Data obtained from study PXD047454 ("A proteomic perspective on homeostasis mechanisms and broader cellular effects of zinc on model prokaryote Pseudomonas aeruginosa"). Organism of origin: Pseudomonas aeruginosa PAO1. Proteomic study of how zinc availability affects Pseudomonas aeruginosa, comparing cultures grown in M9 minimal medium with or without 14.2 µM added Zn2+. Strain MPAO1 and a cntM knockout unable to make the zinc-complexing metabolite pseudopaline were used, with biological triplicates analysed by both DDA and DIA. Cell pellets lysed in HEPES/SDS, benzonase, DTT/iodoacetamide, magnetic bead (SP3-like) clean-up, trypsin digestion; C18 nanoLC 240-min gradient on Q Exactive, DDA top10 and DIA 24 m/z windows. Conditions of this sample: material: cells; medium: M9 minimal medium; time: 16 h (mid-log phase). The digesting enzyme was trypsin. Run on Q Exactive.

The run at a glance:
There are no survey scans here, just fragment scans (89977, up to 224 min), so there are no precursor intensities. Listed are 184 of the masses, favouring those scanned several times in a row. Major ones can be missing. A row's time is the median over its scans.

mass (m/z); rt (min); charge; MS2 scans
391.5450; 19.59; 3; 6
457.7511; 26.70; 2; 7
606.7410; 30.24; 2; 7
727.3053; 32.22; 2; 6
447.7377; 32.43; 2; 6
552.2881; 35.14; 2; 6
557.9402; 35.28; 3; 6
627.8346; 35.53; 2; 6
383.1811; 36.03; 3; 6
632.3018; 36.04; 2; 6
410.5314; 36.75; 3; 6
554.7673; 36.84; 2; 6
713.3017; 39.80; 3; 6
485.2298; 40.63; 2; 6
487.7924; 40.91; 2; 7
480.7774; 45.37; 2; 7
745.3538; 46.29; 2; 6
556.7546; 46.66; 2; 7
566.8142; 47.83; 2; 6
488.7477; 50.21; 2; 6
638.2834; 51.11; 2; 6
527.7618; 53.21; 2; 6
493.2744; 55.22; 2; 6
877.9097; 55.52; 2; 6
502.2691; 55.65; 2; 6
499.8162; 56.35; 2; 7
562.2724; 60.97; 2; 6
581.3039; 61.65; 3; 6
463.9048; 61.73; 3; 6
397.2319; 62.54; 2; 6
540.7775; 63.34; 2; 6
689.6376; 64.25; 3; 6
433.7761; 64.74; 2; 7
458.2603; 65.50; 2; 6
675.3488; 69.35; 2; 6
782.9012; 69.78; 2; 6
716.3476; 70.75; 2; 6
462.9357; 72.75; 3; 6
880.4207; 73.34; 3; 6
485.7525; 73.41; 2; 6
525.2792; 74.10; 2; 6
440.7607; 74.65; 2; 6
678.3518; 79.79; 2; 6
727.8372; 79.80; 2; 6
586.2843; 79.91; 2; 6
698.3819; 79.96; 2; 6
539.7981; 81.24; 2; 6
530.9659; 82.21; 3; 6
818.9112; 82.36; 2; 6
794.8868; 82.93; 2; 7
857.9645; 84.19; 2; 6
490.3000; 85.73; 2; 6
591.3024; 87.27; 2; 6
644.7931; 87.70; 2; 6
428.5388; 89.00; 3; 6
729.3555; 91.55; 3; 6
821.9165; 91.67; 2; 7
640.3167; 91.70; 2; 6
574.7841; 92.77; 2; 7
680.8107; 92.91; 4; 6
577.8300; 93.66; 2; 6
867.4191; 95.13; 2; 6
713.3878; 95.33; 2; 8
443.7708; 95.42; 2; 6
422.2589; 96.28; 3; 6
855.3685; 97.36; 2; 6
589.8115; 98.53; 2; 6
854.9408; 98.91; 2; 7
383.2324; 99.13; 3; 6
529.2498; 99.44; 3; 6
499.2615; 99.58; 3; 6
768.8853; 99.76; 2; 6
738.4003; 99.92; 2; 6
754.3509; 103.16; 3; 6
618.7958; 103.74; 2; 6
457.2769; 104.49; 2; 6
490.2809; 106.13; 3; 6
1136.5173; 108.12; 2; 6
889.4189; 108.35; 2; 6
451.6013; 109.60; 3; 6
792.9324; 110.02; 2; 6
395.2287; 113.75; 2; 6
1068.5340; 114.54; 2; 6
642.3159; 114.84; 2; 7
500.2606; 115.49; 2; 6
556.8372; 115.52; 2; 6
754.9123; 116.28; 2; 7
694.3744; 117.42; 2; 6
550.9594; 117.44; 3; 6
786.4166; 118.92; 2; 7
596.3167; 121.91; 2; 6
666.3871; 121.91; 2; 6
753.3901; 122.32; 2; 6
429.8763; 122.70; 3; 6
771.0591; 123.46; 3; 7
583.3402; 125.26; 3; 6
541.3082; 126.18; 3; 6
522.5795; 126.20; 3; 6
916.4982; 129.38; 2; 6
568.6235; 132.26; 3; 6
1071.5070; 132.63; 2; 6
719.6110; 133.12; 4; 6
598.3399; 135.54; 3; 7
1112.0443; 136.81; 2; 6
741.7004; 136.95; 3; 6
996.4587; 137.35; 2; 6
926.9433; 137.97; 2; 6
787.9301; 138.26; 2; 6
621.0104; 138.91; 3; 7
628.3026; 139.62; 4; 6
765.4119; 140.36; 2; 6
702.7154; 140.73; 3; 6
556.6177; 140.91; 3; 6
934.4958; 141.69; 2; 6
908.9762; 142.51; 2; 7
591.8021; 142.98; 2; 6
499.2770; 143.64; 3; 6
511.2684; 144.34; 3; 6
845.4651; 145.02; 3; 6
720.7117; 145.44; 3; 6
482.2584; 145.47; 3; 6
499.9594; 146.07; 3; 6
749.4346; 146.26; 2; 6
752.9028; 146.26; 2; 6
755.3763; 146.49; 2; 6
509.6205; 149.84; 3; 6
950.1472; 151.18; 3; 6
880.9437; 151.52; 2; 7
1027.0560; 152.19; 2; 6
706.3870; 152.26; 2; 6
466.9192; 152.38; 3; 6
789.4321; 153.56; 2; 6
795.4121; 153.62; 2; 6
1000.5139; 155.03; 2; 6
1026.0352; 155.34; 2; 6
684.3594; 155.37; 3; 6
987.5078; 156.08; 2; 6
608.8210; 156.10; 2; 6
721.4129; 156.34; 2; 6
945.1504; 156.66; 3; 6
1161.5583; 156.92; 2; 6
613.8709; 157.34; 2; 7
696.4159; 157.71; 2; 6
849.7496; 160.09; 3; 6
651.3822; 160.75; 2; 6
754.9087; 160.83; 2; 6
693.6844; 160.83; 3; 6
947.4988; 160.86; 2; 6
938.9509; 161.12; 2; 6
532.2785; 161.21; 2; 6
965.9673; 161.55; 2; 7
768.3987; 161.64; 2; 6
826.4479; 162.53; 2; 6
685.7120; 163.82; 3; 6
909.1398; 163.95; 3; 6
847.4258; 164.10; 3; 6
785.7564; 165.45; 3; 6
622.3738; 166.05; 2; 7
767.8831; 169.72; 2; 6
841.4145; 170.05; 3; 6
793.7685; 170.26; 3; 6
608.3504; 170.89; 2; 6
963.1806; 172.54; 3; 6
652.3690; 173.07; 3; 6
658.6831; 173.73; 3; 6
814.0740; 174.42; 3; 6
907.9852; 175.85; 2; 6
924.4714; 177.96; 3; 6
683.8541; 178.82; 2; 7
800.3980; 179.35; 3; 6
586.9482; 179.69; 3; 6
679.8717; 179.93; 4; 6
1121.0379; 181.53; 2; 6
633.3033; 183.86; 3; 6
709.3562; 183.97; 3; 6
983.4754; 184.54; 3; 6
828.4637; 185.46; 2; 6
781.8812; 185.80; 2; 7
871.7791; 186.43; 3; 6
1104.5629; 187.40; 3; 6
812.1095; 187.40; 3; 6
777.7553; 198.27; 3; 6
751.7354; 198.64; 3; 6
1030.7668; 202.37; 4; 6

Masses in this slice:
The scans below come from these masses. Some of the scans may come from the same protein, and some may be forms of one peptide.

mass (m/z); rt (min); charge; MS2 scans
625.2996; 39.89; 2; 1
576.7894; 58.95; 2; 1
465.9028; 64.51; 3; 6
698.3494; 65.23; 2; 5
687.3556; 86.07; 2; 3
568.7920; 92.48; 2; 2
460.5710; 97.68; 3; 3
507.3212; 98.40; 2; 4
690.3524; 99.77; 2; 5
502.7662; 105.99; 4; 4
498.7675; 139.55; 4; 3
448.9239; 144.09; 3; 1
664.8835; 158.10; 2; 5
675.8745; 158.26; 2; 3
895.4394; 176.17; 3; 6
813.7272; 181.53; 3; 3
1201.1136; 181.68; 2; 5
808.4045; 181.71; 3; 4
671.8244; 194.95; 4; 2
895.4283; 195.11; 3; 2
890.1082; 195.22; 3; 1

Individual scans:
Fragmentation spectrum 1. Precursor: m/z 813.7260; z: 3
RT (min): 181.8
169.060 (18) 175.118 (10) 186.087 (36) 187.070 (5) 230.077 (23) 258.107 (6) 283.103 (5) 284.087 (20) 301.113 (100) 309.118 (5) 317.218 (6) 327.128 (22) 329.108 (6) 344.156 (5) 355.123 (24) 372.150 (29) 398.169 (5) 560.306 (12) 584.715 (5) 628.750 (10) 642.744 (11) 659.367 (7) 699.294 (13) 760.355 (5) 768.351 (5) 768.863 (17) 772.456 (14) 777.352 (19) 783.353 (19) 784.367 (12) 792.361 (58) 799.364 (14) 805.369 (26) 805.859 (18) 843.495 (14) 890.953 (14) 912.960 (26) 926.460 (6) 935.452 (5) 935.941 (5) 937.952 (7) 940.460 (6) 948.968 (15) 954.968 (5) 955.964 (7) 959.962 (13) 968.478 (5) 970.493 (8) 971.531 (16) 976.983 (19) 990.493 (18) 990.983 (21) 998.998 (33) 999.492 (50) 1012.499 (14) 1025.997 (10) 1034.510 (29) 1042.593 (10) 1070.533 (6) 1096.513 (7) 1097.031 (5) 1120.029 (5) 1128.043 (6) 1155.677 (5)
Best candidate: ANDAAGDGTTTATVLAQAIVNEGLK + a calcium ion in place of two protons (+37.947 Da) (site open), probable, 90%
Annotation:
169.060  b2-NH3
186.087  b2
187.070  DA internal
230.077  ND internal
258.107  DAA internal
283.103  b3-H2O
284.087  b3-NH3
301.113  b3
317.218  y3
344.156  a4
355.123  b4-NH3
372.150  b4
560.306  y5
659.367  y6
772.456  y7
843.495  y8
970.493  y19^2
990.493  y20-NH3^2
998.998  y20^2
999.492  y20^2 13C
1025.997  y21-NH3^2
1034.510  y21^2
1042.593  y10
1155.677  y11

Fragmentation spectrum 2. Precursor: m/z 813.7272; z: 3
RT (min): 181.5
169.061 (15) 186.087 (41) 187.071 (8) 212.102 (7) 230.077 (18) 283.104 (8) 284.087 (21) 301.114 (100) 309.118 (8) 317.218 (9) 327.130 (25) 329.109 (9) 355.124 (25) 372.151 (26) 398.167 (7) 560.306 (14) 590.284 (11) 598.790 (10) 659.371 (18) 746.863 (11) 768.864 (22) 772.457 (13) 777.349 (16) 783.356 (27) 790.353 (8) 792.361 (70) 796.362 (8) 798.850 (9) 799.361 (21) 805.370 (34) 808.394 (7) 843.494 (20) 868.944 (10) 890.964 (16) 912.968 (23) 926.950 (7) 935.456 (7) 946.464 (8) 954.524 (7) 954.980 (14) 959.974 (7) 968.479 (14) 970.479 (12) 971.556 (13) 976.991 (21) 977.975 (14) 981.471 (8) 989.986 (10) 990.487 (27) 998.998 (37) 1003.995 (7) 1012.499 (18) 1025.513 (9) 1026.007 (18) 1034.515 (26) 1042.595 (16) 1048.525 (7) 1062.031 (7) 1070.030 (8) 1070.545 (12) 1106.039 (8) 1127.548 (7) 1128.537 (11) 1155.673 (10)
Same precursor as scan 1 and at about the same time. Recurring here: scan 1's y6, y7, y8, y10, y11, y19^2, y20^2 and y21^2.
Best candidate: ANDAAGDGTTTATVLAQAIVNEGLK with a calcium ion in place of two protons (+37.947 Da); the site is not settled, probable, 90%
Annotation:
169.061  b2-NH3
186.087  b2
187.071  DA internal
230.077  ND internal
283.104  b3-H2O
284.087  b3-NH3
301.114  b3
317.218  y3
355.124  b4-NH3
372.151  b4
560.306  y5
659.371  y6
772.457  y7
843.494  y8
954.524  y9-NH3
970.479  y19^2
971.556  y9
989.986  y20-H2O^2
990.487  y20-NH3^2
998.998  y20^2
1025.513  y21-H2O^2
1026.007  y21-NH3^2
1034.515  y21^2
1042.595  y10
1070.030  y22^2
1127.548  y23^2
1155.673  y11

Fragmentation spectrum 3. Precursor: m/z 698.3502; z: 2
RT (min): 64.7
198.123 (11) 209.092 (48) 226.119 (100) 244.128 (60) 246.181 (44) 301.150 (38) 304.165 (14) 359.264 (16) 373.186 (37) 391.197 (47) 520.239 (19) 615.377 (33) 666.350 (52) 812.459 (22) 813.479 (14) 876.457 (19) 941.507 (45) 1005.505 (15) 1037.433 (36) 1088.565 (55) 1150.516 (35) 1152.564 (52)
Best candidate: DKFENM(ox)GAQLVK, secure, 99%
Annotation:
226.119  b2-H2O
244.128  b2
246.181  y2
359.264  y3
373.186  b3-H2O
391.197  b3
520.239  b4
615.377  y6
666.350  p-CH4SO^2
812.459  y8-CH4SO
876.457  y8
941.507  y9-CH4SO
1005.505  y9
1037.433  b9
1088.565  y10-CH4SO
1150.516  b10
1152.564  y10

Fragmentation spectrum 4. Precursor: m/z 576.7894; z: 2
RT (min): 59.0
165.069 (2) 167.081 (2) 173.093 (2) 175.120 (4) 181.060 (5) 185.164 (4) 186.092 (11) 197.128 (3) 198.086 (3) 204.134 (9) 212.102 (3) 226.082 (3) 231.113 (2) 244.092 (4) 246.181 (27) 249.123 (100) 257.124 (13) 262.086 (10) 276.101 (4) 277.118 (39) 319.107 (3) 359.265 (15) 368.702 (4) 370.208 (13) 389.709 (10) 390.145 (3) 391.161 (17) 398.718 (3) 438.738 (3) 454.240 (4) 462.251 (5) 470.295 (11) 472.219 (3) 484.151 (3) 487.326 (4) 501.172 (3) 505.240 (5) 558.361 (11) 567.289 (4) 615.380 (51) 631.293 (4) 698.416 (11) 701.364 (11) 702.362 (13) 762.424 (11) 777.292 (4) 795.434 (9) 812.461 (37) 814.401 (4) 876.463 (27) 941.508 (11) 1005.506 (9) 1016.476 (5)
Against scan 3, this peptide measures about 243.12 Da lighter. The peaks in common include scan 3's y2, y3, y6, y8 and y9. Shifted by that mass: that scan's b4 to 277.118 (b2 here).
Best candidate: FENM(ox)GAQLVK, secure, 99%
Annotation:
226.082  EN-H2O internal
244.092  EN internal
246.181  y2
249.123  a2
257.124  GAQ internal
262.086  NM(ox) internal
276.101  M(ox)GA internal
277.118  b2
319.107  NM(ox)G internal
359.265  y3
370.208  GAQL internal
390.145  NM(ox)GA internal
391.161  b3
438.738  y8^2
470.295  y4-NH3
487.326  y4
558.361  y5
615.380  y6
698.416  y7-CH4SO
762.424  y7
777.292  b7-NH3
812.461  y8-CH4SO
876.463  y8
941.508  y9-CH4SO
1005.506  y9

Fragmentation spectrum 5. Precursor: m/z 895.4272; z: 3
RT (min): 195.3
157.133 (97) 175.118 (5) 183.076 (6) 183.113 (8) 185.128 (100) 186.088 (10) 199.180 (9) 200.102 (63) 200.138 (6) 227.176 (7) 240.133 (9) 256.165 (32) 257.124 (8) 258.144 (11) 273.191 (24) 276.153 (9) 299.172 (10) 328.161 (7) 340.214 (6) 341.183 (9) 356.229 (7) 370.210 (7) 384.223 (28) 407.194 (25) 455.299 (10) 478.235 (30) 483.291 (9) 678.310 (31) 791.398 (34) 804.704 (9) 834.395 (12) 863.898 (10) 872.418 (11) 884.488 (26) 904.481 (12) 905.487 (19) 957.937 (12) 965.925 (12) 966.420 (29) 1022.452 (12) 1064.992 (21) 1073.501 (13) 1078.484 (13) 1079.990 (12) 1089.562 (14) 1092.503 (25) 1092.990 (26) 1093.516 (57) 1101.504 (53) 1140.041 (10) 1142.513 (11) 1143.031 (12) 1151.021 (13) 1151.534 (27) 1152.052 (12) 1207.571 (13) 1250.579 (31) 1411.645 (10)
Best candidate: AIAQVGTISANSDESIGQIIAEAMEK + a calcium ion in place of two protons (+37.947 Da) (site open), probable, 90%
Annotation:
157.133  a2
185.128  b2
186.088  AN internal
199.180  II-CO internal
200.102  AQ internal
227.176  II internal
256.165  b3
258.144  y2-H2O
276.153  y2
299.172  AQV internal
356.229  a4
384.223  b4
407.194  y3
455.299  a5
478.235  y4
483.291  b5
678.310  y6
791.398  y7
904.481  y8
965.925  y18^2
1022.452  y19^2
1089.562  y10
1092.503  y21-H2O^2
1092.990  y21-NH3^2
1101.504  y21^2
1142.513  y22-NH3^2
1151.021  y22^2
1250.579  y24^2

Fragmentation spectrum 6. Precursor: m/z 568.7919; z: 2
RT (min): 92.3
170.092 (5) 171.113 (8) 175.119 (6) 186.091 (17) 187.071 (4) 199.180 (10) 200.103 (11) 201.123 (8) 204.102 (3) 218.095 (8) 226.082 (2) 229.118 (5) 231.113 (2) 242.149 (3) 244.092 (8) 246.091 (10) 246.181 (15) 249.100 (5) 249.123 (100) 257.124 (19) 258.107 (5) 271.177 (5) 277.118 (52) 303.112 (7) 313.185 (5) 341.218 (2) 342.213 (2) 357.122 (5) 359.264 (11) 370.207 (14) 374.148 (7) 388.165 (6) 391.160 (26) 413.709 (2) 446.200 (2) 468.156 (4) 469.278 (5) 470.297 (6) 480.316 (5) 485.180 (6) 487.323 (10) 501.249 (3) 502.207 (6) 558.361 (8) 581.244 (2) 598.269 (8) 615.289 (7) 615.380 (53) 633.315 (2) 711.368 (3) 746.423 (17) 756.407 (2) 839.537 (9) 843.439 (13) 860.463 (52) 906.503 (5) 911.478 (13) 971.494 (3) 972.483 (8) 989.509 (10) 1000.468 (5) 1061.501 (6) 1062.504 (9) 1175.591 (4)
Against scan 4, the neutral mass is about 15.99 Da lighter. The peaks in common include scan 4's b2, b3, y2, y3, y4, y5 and y6. Shifted by that mass: scan 4's y7 to 746.423, y8 to 860.463, y9 to 989.509.
Best candidate: FENMGAQLVK, secure, 99%
Annotation:
200.103  AQ internal
218.095  NM-CO internal
226.082  EN-H2O internal
242.149  QL internal
244.092  EN internal
246.091  NM internal
246.181  y2
249.123  a2
257.124  GAQ internal
277.118  b2
303.112  NMG internal
313.185  AQL internal
341.218  QLV internal
359.264  y3
370.207  GAQL internal
374.148  NMGA internal
388.165  MGAQ internal
391.160  b3
470.297  y4-NH3
487.323  y4
558.361  y5
615.380  y6
746.423  y7
843.439  y8-NH3
860.463  y8
971.494  y9-H2O
972.483  y9-NH3
989.509  y9

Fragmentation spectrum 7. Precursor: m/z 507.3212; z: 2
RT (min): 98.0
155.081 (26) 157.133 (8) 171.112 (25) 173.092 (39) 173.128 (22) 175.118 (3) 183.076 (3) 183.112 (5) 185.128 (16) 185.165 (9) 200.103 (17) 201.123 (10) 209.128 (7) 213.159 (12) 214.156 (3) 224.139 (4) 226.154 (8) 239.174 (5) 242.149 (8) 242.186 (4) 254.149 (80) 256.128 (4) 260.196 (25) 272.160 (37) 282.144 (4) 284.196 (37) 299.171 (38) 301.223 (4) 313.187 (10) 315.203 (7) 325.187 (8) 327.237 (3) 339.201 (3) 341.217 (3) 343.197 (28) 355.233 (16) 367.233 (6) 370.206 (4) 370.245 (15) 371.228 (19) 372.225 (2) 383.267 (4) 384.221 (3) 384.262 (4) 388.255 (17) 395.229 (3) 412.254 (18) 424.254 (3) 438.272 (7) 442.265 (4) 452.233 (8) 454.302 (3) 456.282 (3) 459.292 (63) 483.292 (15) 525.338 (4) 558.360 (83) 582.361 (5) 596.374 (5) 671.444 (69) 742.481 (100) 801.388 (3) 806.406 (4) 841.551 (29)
Best candidate: ATVAIVAQLK, secure, 99%
Annotation:
155.081  b2-H2O
157.133  AI-CO internal
171.112  VA internal
173.092  b2
173.128  TV-CO internal
183.112  TV-H2O internal
185.128  AI internal
185.165  IV-CO internal
200.103  AQ internal
201.123  TV internal
213.159  IV internal
214.156  QL-CO internal
242.149  QL internal
242.186  y2-H2O
254.149  b3-H2O
260.196  y2
272.160  b3
284.196  VAI internal
299.171  VAQ internal
313.187  AQL internal
315.203  a4
325.187  b4-H2O
343.197  b4
355.233  AIVA internal
370.245  y3-H2O
371.228  y3-NH3
383.267  VAIV internal
388.255  y3
412.254  IVAQ internal
438.272  b5-H2O
442.265  y4-NH3
456.282  b5
459.292  y4
558.360  y5
671.444  y6
742.481  y7
841.551  y8

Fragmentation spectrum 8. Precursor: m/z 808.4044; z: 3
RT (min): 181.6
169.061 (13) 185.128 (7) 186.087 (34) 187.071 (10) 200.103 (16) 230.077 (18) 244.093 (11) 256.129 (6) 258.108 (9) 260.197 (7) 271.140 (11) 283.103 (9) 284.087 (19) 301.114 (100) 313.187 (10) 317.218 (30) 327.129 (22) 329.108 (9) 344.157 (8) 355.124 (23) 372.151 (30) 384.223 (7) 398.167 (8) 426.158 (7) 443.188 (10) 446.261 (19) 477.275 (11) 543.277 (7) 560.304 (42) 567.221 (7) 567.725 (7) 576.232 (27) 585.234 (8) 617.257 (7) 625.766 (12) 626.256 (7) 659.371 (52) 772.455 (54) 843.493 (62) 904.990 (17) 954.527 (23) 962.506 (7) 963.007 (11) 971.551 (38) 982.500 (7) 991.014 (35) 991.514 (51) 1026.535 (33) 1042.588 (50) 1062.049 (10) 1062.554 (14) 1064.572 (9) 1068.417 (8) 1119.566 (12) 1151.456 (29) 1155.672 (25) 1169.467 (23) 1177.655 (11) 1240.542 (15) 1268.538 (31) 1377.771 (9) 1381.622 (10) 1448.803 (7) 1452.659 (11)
Best candidate: unknown

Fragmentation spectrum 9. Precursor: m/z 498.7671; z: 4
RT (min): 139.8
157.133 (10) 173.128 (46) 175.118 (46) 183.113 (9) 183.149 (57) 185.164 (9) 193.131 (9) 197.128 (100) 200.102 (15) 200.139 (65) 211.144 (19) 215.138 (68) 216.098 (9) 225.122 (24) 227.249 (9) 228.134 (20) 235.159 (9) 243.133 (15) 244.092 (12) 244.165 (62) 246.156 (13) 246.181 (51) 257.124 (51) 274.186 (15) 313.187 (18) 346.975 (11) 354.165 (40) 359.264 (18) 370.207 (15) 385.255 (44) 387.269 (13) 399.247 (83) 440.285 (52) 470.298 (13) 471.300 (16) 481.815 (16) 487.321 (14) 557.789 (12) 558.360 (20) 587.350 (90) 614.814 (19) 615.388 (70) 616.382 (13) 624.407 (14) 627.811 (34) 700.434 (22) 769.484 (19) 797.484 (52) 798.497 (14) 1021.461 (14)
Against scan 6, this peptide measures about 855.47 Da heavier. Shared peaks include scan 6's y2, y3, y4, y5 and y6.
Best candidate: EIELKDKFENMGAQLVK, probable, 90%
Annotation:
215.138  a2
225.122  b2-H2O
243.133  b2
244.165  y4^2
246.181  y2
257.124  GAQ internal
313.187  AQL internal
354.165  b3-H2O
359.264  y3
370.207  GAQL internal
470.298  y4-NH3
487.321  y4
557.789  b9-H2O^2
558.360  y5
614.814  b10-H2O^2
615.388  y6

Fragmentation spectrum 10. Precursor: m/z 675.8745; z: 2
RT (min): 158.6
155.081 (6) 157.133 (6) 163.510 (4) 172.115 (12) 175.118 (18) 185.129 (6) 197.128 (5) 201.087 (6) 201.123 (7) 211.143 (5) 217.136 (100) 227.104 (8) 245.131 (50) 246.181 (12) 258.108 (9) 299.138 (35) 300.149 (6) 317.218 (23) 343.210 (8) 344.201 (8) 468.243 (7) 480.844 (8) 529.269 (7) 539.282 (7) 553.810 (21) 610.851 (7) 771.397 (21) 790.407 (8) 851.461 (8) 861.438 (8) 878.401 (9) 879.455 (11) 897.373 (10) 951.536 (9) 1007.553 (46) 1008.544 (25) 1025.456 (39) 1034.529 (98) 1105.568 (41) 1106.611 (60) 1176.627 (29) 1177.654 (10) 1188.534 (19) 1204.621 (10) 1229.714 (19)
Best candidate: MLVGVNVLADAVK and a sodium ion in place of a proton (+21.982 Da), position not fixed by the fragments, probable, 90%
Annotation:
157.133  LA-CO internal
185.129  LA internal
217.136  a2
245.131  b2
246.181  y2
317.218  y3
344.201  b3
553.810  y11^2
851.461  y8
1007.553  y10
1034.529  b10
1105.568  b11
1106.611  y11
1204.621  b12

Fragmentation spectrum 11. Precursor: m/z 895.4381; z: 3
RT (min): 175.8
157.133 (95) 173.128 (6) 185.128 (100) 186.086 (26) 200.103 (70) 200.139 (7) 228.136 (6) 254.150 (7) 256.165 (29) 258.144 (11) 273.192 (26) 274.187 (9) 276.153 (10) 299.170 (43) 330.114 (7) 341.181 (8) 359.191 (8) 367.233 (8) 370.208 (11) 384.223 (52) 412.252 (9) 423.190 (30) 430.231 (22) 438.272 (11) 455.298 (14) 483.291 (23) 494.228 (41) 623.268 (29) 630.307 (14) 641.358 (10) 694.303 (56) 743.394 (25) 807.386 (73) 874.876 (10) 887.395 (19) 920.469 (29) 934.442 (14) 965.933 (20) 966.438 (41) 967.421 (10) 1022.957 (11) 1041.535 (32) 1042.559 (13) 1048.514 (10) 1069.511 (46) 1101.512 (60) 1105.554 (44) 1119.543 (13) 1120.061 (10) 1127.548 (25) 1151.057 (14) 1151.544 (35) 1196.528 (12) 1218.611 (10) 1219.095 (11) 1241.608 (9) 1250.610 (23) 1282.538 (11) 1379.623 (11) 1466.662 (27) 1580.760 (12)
The same precursor as scan 5, but 20 min earlier. A modification may sit on another residue here, which would move the fragments between the two sites. The peaks in common include scan 5's b2, b3, b4, b5, y2, y18^2 and y21^2.
Best candidate: AIAQVGTISANSDESIGQIIAEAM(ox)EK with a sodium ion in place of a proton (+21.982 Da); the site is not settled, probable, 90%
Annotation:
157.133  a2
185.128  b2
186.086  AN internal
200.103  AQ internal
200.139  QV-CO internal
228.136  QV internal
256.165  b3
258.144  y2-H2O
276.153  y2
299.170  AQV internal
359.191  y3-CH4SO
384.223  b4
412.252  IAQV internal
423.190  y3
430.231  y4-CH4SO
455.298  a5
483.291  b5
494.228  y4
623.268  y5
630.307  y6-CH4SO
641.358  b7
694.303  y6
743.394  y7-CH4SO
807.386  y7
920.469  y8
965.933  y18^2
966.438  y18^2 13C
1048.514  y9
1069.511  y21-CH4SO^2
1101.512  y21^2
1105.554  y10
1151.057  y22^2
1250.610  b13
1379.623  b14
1466.662  b15

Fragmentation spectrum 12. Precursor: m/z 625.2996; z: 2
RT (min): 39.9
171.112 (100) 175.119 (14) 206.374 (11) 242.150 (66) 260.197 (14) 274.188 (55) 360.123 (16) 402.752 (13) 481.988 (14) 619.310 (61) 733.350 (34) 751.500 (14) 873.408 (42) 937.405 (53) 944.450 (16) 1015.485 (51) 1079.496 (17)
Best candidate: AVAAGM(ox)NPM(ox)DLK, secure, 99%
Annotation:
171.112  b2
242.150  b3
260.197  y2
360.123  PM(ox)D internal
619.310  y5
733.350  y6
873.408  y8-CH4SO
937.405  y8
944.450  y9-CH4SO
1015.485  y10-CH4SO
1079.496  y10

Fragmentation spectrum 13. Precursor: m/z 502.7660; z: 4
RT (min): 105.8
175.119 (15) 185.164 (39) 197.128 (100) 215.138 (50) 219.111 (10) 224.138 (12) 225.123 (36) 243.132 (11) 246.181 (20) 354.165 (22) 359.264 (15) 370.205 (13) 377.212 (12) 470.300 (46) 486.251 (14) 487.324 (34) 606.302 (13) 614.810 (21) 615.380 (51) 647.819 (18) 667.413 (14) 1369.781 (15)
Compared with scan 9, this peptide measures about 16.00 Da heavier. Shared peaks include scan 9's b2, y2, y3, y4 and y6.
Best candidate: EIELKDKFENM(ox)GAQLVK, probable, 90%
Annotation:
215.138  a2
225.123  b2-H2O
243.132  b2
246.181  y2
354.165  b3-H2O
359.264  y3
370.205  GAQL internal
470.300  y4-NH3
486.251  ELKD internal
487.324  y4
614.810  b10-H2O^2
615.380  y6

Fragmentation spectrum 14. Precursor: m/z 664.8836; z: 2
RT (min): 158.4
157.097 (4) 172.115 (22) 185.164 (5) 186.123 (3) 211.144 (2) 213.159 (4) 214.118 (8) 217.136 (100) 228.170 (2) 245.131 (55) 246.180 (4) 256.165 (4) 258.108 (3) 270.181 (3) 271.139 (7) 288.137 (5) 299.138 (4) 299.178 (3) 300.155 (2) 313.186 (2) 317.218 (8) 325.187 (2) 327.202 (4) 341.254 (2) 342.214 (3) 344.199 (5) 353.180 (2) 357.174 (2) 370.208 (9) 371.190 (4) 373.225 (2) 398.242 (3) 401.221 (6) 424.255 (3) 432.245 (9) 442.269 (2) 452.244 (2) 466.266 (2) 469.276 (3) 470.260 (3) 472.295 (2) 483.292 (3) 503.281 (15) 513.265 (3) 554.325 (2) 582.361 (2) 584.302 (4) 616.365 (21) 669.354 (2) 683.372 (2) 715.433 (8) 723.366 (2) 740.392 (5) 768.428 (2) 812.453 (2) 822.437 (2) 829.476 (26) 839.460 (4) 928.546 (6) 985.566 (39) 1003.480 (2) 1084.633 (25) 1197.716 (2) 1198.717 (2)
Relative to scan 10, this peptide measures about 21.98 Da lighter. Recurring here: scan 10's b2, b3, y2 and y3. Moved by the same mass: scan 10's y8 to 829.476, y10 to 985.566, y11 to 1084.633.
Best candidate: MLVGVNVLADAVK, secure, 99%
Annotation:
157.097  VG internal
185.164  LV-CO internal
186.123  VN-CO internal
213.159  LV internal
214.118  VN internal
217.136  a2
228.170  y2-H2O
245.131  b2
246.180  y2
256.165  VGV internal
258.108  ADA internal
270.181  LVG internal
271.139  GVN internal
300.155  LAD internal
313.186  VNV internal
317.218  y3
327.202  NVL internal
344.199  b3
357.174  ADAV internal
370.208  VGVN internal
371.190  LADA internal
373.225  a4
398.242  NVLA internal
401.221  b4
432.245  y4
503.281  y5
616.365  y6
715.433  y7
812.453  y8-NH3
829.476  y8
928.546  y9
985.566  y10
1084.633  y11
1197.716  y12
1198.717  y12 13C

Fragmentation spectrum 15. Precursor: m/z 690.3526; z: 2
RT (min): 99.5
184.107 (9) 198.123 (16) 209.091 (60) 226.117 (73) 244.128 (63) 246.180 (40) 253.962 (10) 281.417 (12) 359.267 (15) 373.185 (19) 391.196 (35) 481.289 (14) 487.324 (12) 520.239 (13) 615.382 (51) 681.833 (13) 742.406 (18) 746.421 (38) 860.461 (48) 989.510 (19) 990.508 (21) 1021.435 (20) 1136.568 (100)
Against scan 3, the neutral mass is about 16.00 Da lighter. Recurring here: scan 3's b2, b3, b4, y2, y3 and y6. Moved by the same mass: scan 3's b9 to 1021.435, y8 to 860.461, y9 to 989.510, y10 to 1136.568.
Best candidate: DKFENMGAQLVK, secure, 99%
Annotation:
226.117  b2-H2O
244.128  b2
246.180  y2
359.267  y3
373.185  b3-H2O
391.196  b3
487.324  y4
520.239  b4
615.382  y6
681.833  p-NH3^2
746.421  y7
860.461  y8
989.510  y9
990.508  y9 13C
1021.435  b9
1136.568  y10

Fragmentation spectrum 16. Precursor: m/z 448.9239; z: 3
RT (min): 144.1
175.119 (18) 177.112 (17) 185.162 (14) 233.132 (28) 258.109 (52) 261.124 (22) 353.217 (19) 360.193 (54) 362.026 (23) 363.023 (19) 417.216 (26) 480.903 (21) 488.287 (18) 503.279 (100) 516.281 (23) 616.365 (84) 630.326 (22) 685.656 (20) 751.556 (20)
Relative to scan 14, this peptide measures about 16.00 Da heavier. Shared peaks include scan 14's y5 and y6. Moved by the same mass: scan 14's b2 to 261.124, b3 to 360.193, b4 to 417.216.
Best candidate: M(ox)LVGVNVLADAVK, secure, 99%
Annotation:
233.132  a2
258.109  ADA internal
261.124  b2
353.217  b4-CH4SO
360.193  b3
417.216  b4
488.287  a5
503.279  y5
516.281  b5
616.365  y6
630.326  b6

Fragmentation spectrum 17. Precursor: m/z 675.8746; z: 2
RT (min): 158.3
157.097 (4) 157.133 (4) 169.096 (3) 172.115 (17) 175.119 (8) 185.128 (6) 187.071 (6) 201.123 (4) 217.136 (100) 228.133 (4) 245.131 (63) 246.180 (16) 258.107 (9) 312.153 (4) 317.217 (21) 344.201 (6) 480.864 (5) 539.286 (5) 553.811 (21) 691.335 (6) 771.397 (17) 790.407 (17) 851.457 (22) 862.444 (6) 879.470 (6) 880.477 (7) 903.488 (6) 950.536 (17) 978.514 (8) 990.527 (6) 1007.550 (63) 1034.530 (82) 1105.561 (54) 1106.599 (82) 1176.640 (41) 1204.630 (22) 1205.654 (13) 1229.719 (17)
Same precursor as scan 10 and at about the same time. Recurring here: scan 10's b11, b12, y2, y3, y8, y10, y11 and y11^2.
Best candidate: MLVGVNVLADAVK + a sodium ion in place of a proton (+21.982 Da) (site open), probable, 90%
Annotation:
157.097  VG internal
157.133  LA-CO internal
185.128  LA internal
217.136  a2
245.131  b2
246.180  y2
317.217  y3
344.201  b3
553.811  y11^2
851.457  y8
950.536  y9
990.527  y10-NH3
1007.550  y10
1034.530  b10
1105.561  b11
1106.599  y11
1176.640  a12
1204.630  b12

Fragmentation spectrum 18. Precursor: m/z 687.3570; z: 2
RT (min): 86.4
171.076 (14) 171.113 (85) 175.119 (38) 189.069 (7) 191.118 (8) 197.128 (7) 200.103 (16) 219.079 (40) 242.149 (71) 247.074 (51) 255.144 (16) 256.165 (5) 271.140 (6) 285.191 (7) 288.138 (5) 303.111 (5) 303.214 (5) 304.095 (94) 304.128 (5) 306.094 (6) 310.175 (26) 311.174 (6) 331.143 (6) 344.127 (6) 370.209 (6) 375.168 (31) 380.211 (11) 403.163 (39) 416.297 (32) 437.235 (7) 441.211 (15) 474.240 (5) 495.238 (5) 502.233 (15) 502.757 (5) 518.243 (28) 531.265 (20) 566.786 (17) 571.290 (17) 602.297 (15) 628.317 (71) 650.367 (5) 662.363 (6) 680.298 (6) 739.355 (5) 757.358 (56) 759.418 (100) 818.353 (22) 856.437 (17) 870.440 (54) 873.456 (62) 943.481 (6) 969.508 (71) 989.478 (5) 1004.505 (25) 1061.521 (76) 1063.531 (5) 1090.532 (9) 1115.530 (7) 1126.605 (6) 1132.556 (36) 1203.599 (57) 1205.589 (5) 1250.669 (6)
Relative to scan 12, the neutral mass is about 124.11 Da heavier. Shared peaks include that scan's b2 and b3. Moved by the same mass: that scan's y8 to 1061.521 (y9 here), y10 to 1203.599 (y11 here).
Best candidate: AVAAGMNPMDLKR, secure, 99%
Annotation:
171.113  b2
175.119  y1
189.069  GM internal
200.103  AAG internal
242.149  b3
303.111  GMN internal
303.214  y2
331.143  AAGM internal
344.127  PMD internal
370.209  b5
380.211  y6^2
416.297  y3
437.235  y7^2
502.757  y8^2
531.265  y9^2
566.786  y10^2
602.297  y11^2
662.363  y5
759.418  y6
856.437  y7-NH3
873.456  y7
1004.505  y8
1061.521  y9
1115.530  y10-NH3
1132.556  y10
1203.599  y11
Probable co-eluting peptide: DMGVVIEGPQNGR (2+), giving b2 247.074, b3 304.095, b4 403.163, y4 474.240, b5 502.233, y5 571.290, y6 628.317, y7 757.358, y8 870.440, y9 969.508

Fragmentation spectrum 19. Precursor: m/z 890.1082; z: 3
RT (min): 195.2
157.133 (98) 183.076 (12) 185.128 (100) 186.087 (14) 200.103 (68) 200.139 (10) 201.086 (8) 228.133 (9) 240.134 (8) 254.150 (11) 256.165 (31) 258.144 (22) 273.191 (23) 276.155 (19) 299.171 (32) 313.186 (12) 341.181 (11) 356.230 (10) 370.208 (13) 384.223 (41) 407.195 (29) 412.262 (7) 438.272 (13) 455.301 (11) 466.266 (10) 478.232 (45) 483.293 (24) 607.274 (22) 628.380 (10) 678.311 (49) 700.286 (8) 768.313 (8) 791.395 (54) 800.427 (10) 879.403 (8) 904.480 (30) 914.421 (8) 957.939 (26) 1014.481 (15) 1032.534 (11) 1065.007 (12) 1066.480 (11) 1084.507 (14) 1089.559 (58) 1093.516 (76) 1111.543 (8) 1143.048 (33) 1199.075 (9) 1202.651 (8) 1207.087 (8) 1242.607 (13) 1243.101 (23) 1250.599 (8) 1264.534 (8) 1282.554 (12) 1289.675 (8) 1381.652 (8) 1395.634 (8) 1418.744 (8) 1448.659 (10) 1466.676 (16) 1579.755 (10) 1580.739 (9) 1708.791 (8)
Compared with scan 11, the neutral mass is about 15.99 Da lighter. Shared peaks include that scan's b2, b3, b4, b5, b13, b15 and y2. Shifted by that mass: that scan's y3 to 407.195, y4 to 478.232, y5 to 607.274, y6 to 678.311, y7 to 791.395.
Best candidate: AIAQVGTISANSDESIGQIIAEAMEK plus a sodium ion in place of a proton (+21.982 Da), site not determined, probable, 90%
Annotation:
157.133  a2
183.076  AE-H2O internal
185.128  b2
186.087  AN internal
200.103  AQ internal
200.139  QV-CO internal
201.086  AE internal
228.133  QV internal
256.165  b3
258.144  y2-H2O
276.155  y2
299.171  AQV internal
313.186  IAQ internal
356.230  a4
384.223  b4
407.195  y3
455.301  a5
466.266  b5-NH3
478.232  y4
483.293  b5
607.274  y5
678.311  y6
791.395  y7
904.480  y8
914.421  y17^2
957.939  y18^2
1014.481  y19^2
1032.534  y9
1065.007  y20^2
1084.507  y21-H2O^2
1089.559  y10
1093.516  y21^2
1143.048  y22^2
1202.651  y11
1207.087  y23^2
1242.607  y24^2
1243.101  y24^2 13C
1250.599  b13
1289.675  y12
1448.659  b15-H2O
1466.676  b15
1579.755  b16

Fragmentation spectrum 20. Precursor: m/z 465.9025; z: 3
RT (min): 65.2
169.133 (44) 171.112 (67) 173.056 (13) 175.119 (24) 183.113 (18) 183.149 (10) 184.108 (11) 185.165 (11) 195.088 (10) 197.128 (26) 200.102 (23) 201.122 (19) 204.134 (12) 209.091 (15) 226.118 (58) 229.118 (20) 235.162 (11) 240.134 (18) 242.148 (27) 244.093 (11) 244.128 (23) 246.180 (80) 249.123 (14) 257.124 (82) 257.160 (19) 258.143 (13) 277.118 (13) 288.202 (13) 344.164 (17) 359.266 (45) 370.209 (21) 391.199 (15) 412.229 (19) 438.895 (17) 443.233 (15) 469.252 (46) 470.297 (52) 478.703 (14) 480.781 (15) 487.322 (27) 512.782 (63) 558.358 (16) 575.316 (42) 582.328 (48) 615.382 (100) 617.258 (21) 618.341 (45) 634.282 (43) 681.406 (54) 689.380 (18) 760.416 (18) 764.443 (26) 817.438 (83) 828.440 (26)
Same neutral mass as scan 3, at another charge and at about the same time. Recurring here: that scan's b2, b3, y2, y3 and y6.
Best candidate: DKFENM(ox)GAQLVK, secure, 99%
Annotation:
226.118  b2-H2O
244.128  b2
246.180  y2
257.124  GAQ internal
359.266  y3
370.209  GAQL internal
391.199  b3
470.297  y4-NH3
487.322  y4
558.358  y5
615.382  y6
617.258  b5-NH3
634.282  b5
Probable co-eluting peptide: LGAASVDLGK (2+), giving b2 171.112, y2 204.134, b3 242.148, y6 618.341, y7 689.380, y8 760.416, y9 817.438

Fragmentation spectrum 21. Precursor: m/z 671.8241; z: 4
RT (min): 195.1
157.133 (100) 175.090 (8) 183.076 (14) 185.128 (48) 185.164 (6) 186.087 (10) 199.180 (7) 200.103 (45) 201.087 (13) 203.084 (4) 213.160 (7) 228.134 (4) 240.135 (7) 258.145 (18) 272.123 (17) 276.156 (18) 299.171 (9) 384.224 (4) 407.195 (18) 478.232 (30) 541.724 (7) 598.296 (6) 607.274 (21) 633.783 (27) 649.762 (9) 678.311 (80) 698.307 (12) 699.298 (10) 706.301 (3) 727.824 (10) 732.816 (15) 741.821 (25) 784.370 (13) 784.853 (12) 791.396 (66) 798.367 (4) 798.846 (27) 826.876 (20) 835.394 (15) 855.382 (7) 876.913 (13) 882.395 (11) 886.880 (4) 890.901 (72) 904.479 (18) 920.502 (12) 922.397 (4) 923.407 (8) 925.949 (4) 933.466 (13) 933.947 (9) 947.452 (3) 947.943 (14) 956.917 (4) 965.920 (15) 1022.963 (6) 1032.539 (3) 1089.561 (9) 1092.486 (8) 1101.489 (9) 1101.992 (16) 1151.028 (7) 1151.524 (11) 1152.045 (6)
The same neutral mass as scan 5, in a different charge state and at about the same time. The peaks in common include that scan's y4, y6, y7, y8, y10, y18^2, y21^2 and y22^2.
Best candidate: AIAQVGTISANSDESIGQIIAEAMEK + a calcium ion in place of two protons (+37.947 Da) (site open), probable, 90%
Annotation:
157.133  a2
175.090  AM-CO internal
183.076  AE-H2O internal
185.128  b2
186.087  AN internal
200.103  AQ internal
201.087  AE internal
203.084  AM internal
228.134  QV internal
258.145  y2-H2O
272.123  AEA internal
276.156  y2
299.171  AQV internal
384.224  b4
407.195  y3
478.232  y4
607.274  y5
678.311  y6
791.396  y7
886.880  y16^2
904.479  y8
922.397  y17^2
956.917  y18-H2O^2
965.920  y18^2
1032.539  y9
1089.561  y10
1092.486  y21-H2O^2
1101.489  y21^2
1101.992  y21^2 13C
1151.028  y22^2
1151.524  y22^2 13C

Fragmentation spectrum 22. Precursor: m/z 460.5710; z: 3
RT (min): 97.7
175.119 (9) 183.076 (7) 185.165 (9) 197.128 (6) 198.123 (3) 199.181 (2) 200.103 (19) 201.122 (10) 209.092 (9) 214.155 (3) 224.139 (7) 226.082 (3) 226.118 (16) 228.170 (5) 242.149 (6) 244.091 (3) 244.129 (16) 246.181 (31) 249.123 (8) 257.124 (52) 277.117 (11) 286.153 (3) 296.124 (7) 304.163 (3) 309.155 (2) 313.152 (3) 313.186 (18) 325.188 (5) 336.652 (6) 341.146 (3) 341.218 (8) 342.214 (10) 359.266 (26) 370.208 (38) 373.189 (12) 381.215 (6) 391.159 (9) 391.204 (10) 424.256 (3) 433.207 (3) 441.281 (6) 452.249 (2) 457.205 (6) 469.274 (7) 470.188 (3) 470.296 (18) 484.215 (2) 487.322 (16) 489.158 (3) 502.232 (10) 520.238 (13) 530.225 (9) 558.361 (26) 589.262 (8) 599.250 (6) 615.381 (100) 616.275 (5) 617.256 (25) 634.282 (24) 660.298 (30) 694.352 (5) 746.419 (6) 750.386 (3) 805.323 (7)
The same neutral mass as scan 15, in a different charge state, but 2 min earlier. Shared peaks include that scan's b2, b4, y2, y3, y4, y6 and y7.
Best candidate: DKFENMGAQLVK, secure, 99%
Annotation:
200.103  AQ internal
214.155  QL-CO internal
226.082  EN-H2O internal
226.118  b2-H2O
228.170  y2-H2O
242.149  QL internal
244.091  EN internal
244.129  b2
246.181  y2
249.123  FE-CO internal
257.124  GAQ internal
277.117  FE internal
313.186  AQL internal
341.218  QLV internal
359.266  y3
370.208  GAQL internal
373.189  b3-H2O
391.159  FEN internal
470.296  y4-NH3
487.322  y4
502.232  b4-H2O
520.238  b4
558.361  y5
615.381  y6
616.275  b5-H2O
617.256  b5-NH3
634.282  b5
746.419  y7
805.323  b7-NH3

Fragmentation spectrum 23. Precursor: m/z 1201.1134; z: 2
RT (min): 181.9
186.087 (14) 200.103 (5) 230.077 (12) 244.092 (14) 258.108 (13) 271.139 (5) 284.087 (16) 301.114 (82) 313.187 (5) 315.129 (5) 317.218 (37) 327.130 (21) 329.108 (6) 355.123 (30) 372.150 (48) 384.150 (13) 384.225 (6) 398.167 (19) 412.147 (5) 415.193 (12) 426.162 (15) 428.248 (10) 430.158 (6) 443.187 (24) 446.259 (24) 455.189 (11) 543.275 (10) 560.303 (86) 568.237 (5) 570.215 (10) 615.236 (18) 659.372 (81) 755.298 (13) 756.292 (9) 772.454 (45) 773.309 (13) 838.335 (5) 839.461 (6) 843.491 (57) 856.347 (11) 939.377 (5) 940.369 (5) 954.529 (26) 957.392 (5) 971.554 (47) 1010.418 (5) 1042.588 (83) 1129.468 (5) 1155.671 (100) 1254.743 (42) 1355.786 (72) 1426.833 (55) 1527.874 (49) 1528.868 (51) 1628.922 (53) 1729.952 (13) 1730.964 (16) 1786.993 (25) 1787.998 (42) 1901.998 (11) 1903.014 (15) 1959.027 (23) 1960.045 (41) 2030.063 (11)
Compared with scan 1, this peptide measures about 37.94 Da lighter. Shared peaks include that scan's b4, y3, y5, y6, y7, y8, y10 and y11.
Best candidate: ANDAAGDGTTTATVLAQAIVNEGLK, secure, 99%
Annotation:
186.087  b2
200.103  AQ internal
230.077  ND internal
244.092  NE internal
258.108  DAA internal
271.139  AQA internal
284.087  b3-NH3
301.114  b3
313.187  LAQ internal
315.129  DAAG internal
317.218  y3
355.123  b4-NH3
372.150  b4
384.225  LAQA internal
415.193  a5
426.162  b5-NH3
428.248  y4-H2O
443.187  b5
446.259  y4
543.275  y5-NH3
560.303  y5
615.236  b7
659.372  y6
755.298  b9-H2O
772.454  y7
773.309  b9
843.491  y8
856.347  b10-H2O
954.529  y9-NH3
957.392  b11-H2O
971.554  y9
1042.588  y10
1129.468  b13-H2O
1155.671  y11
1254.743  y12
1355.786  y13
1426.833  y14
1527.874  y15
1528.868  y15 13C
1628.922  y16
1729.952  y17
1730.964  y17 13C
1786.993  y18
1787.998  y18 13C
1901.998  y19
1903.014  y19 13C
1959.027  y20
1960.045  y20 13C
2030.063  y21

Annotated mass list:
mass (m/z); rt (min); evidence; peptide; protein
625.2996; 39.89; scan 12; AVAAGM(ox)NPM(ox)DLK; groEL
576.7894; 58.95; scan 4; FENM(ox)GAQLVK; groEL
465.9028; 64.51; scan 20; DKFENM(ox)GAQLVK; groEL
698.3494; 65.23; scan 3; DKFENM(ox)GAQLVK; groEL
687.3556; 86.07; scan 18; AVAAGMNPMDLKR; groEL
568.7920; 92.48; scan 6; FENMGAQLVK; groEL
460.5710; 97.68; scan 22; DKFENMGAQLVK; groEL
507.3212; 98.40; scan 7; ATVAIVAQLK; groEL
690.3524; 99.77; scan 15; DKFENMGAQLVK; groEL
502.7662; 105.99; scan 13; EIELKDKFENM(ox)GAQLVK; groEL
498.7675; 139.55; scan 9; EIELKDKFENMGAQLVK; groEL
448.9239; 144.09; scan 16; M(ox)LVGVNVLADAVK; groEL
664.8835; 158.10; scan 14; MLVGVNVLADAVK; groEL
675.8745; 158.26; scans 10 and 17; MLVGVNVLADAVK with a sodium ion in place of a proton (+21.982 Da); the site is not settled; groEL
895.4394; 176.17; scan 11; AIAQVGTISANSDESIGQIIAEAM(ox)EK + a sodium ion in place of a proton (+21.982 Da) (site open); groEL
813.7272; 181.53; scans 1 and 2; ANDAAGDGTTTATVLAQAIVNEGLK and a calcium ion in place of two protons (+37.947 Da), position not fixed by the fragments; groEL
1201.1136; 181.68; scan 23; ANDAAGDGTTTATVLAQAIVNEGLK; groEL
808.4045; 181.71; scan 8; unknown; -
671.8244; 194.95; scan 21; AIAQVGTISANSDESIGQIIAEAMEK with a calcium ion in place of two protons (+37.947 Da); the site is not settled; groEL
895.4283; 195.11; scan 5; AIAQVGTISANSDESIGQIIAEAMEK, carrying a calcium ion in place of two protons (+37.947 Da) at an undetermined site; groEL
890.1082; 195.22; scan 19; AIAQVGTISANSDESIGQIIAEAMEK plus a sodium ion in place of a proton (+21.982 Da), site not determined; groEL

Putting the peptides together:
- Scans 1, 2, 3, 4, 5, 6, 7, 9, 10, 11, 12, 13, 14, 15, 16, 17, 18, 19, 20, 21, 22 and 23: 9 peptides of Chaperonin GroEL (groEL, P30718). These scans cover residues 16-28, 59-75, 81-118, 123-132 and 143-168 of its 547 residues.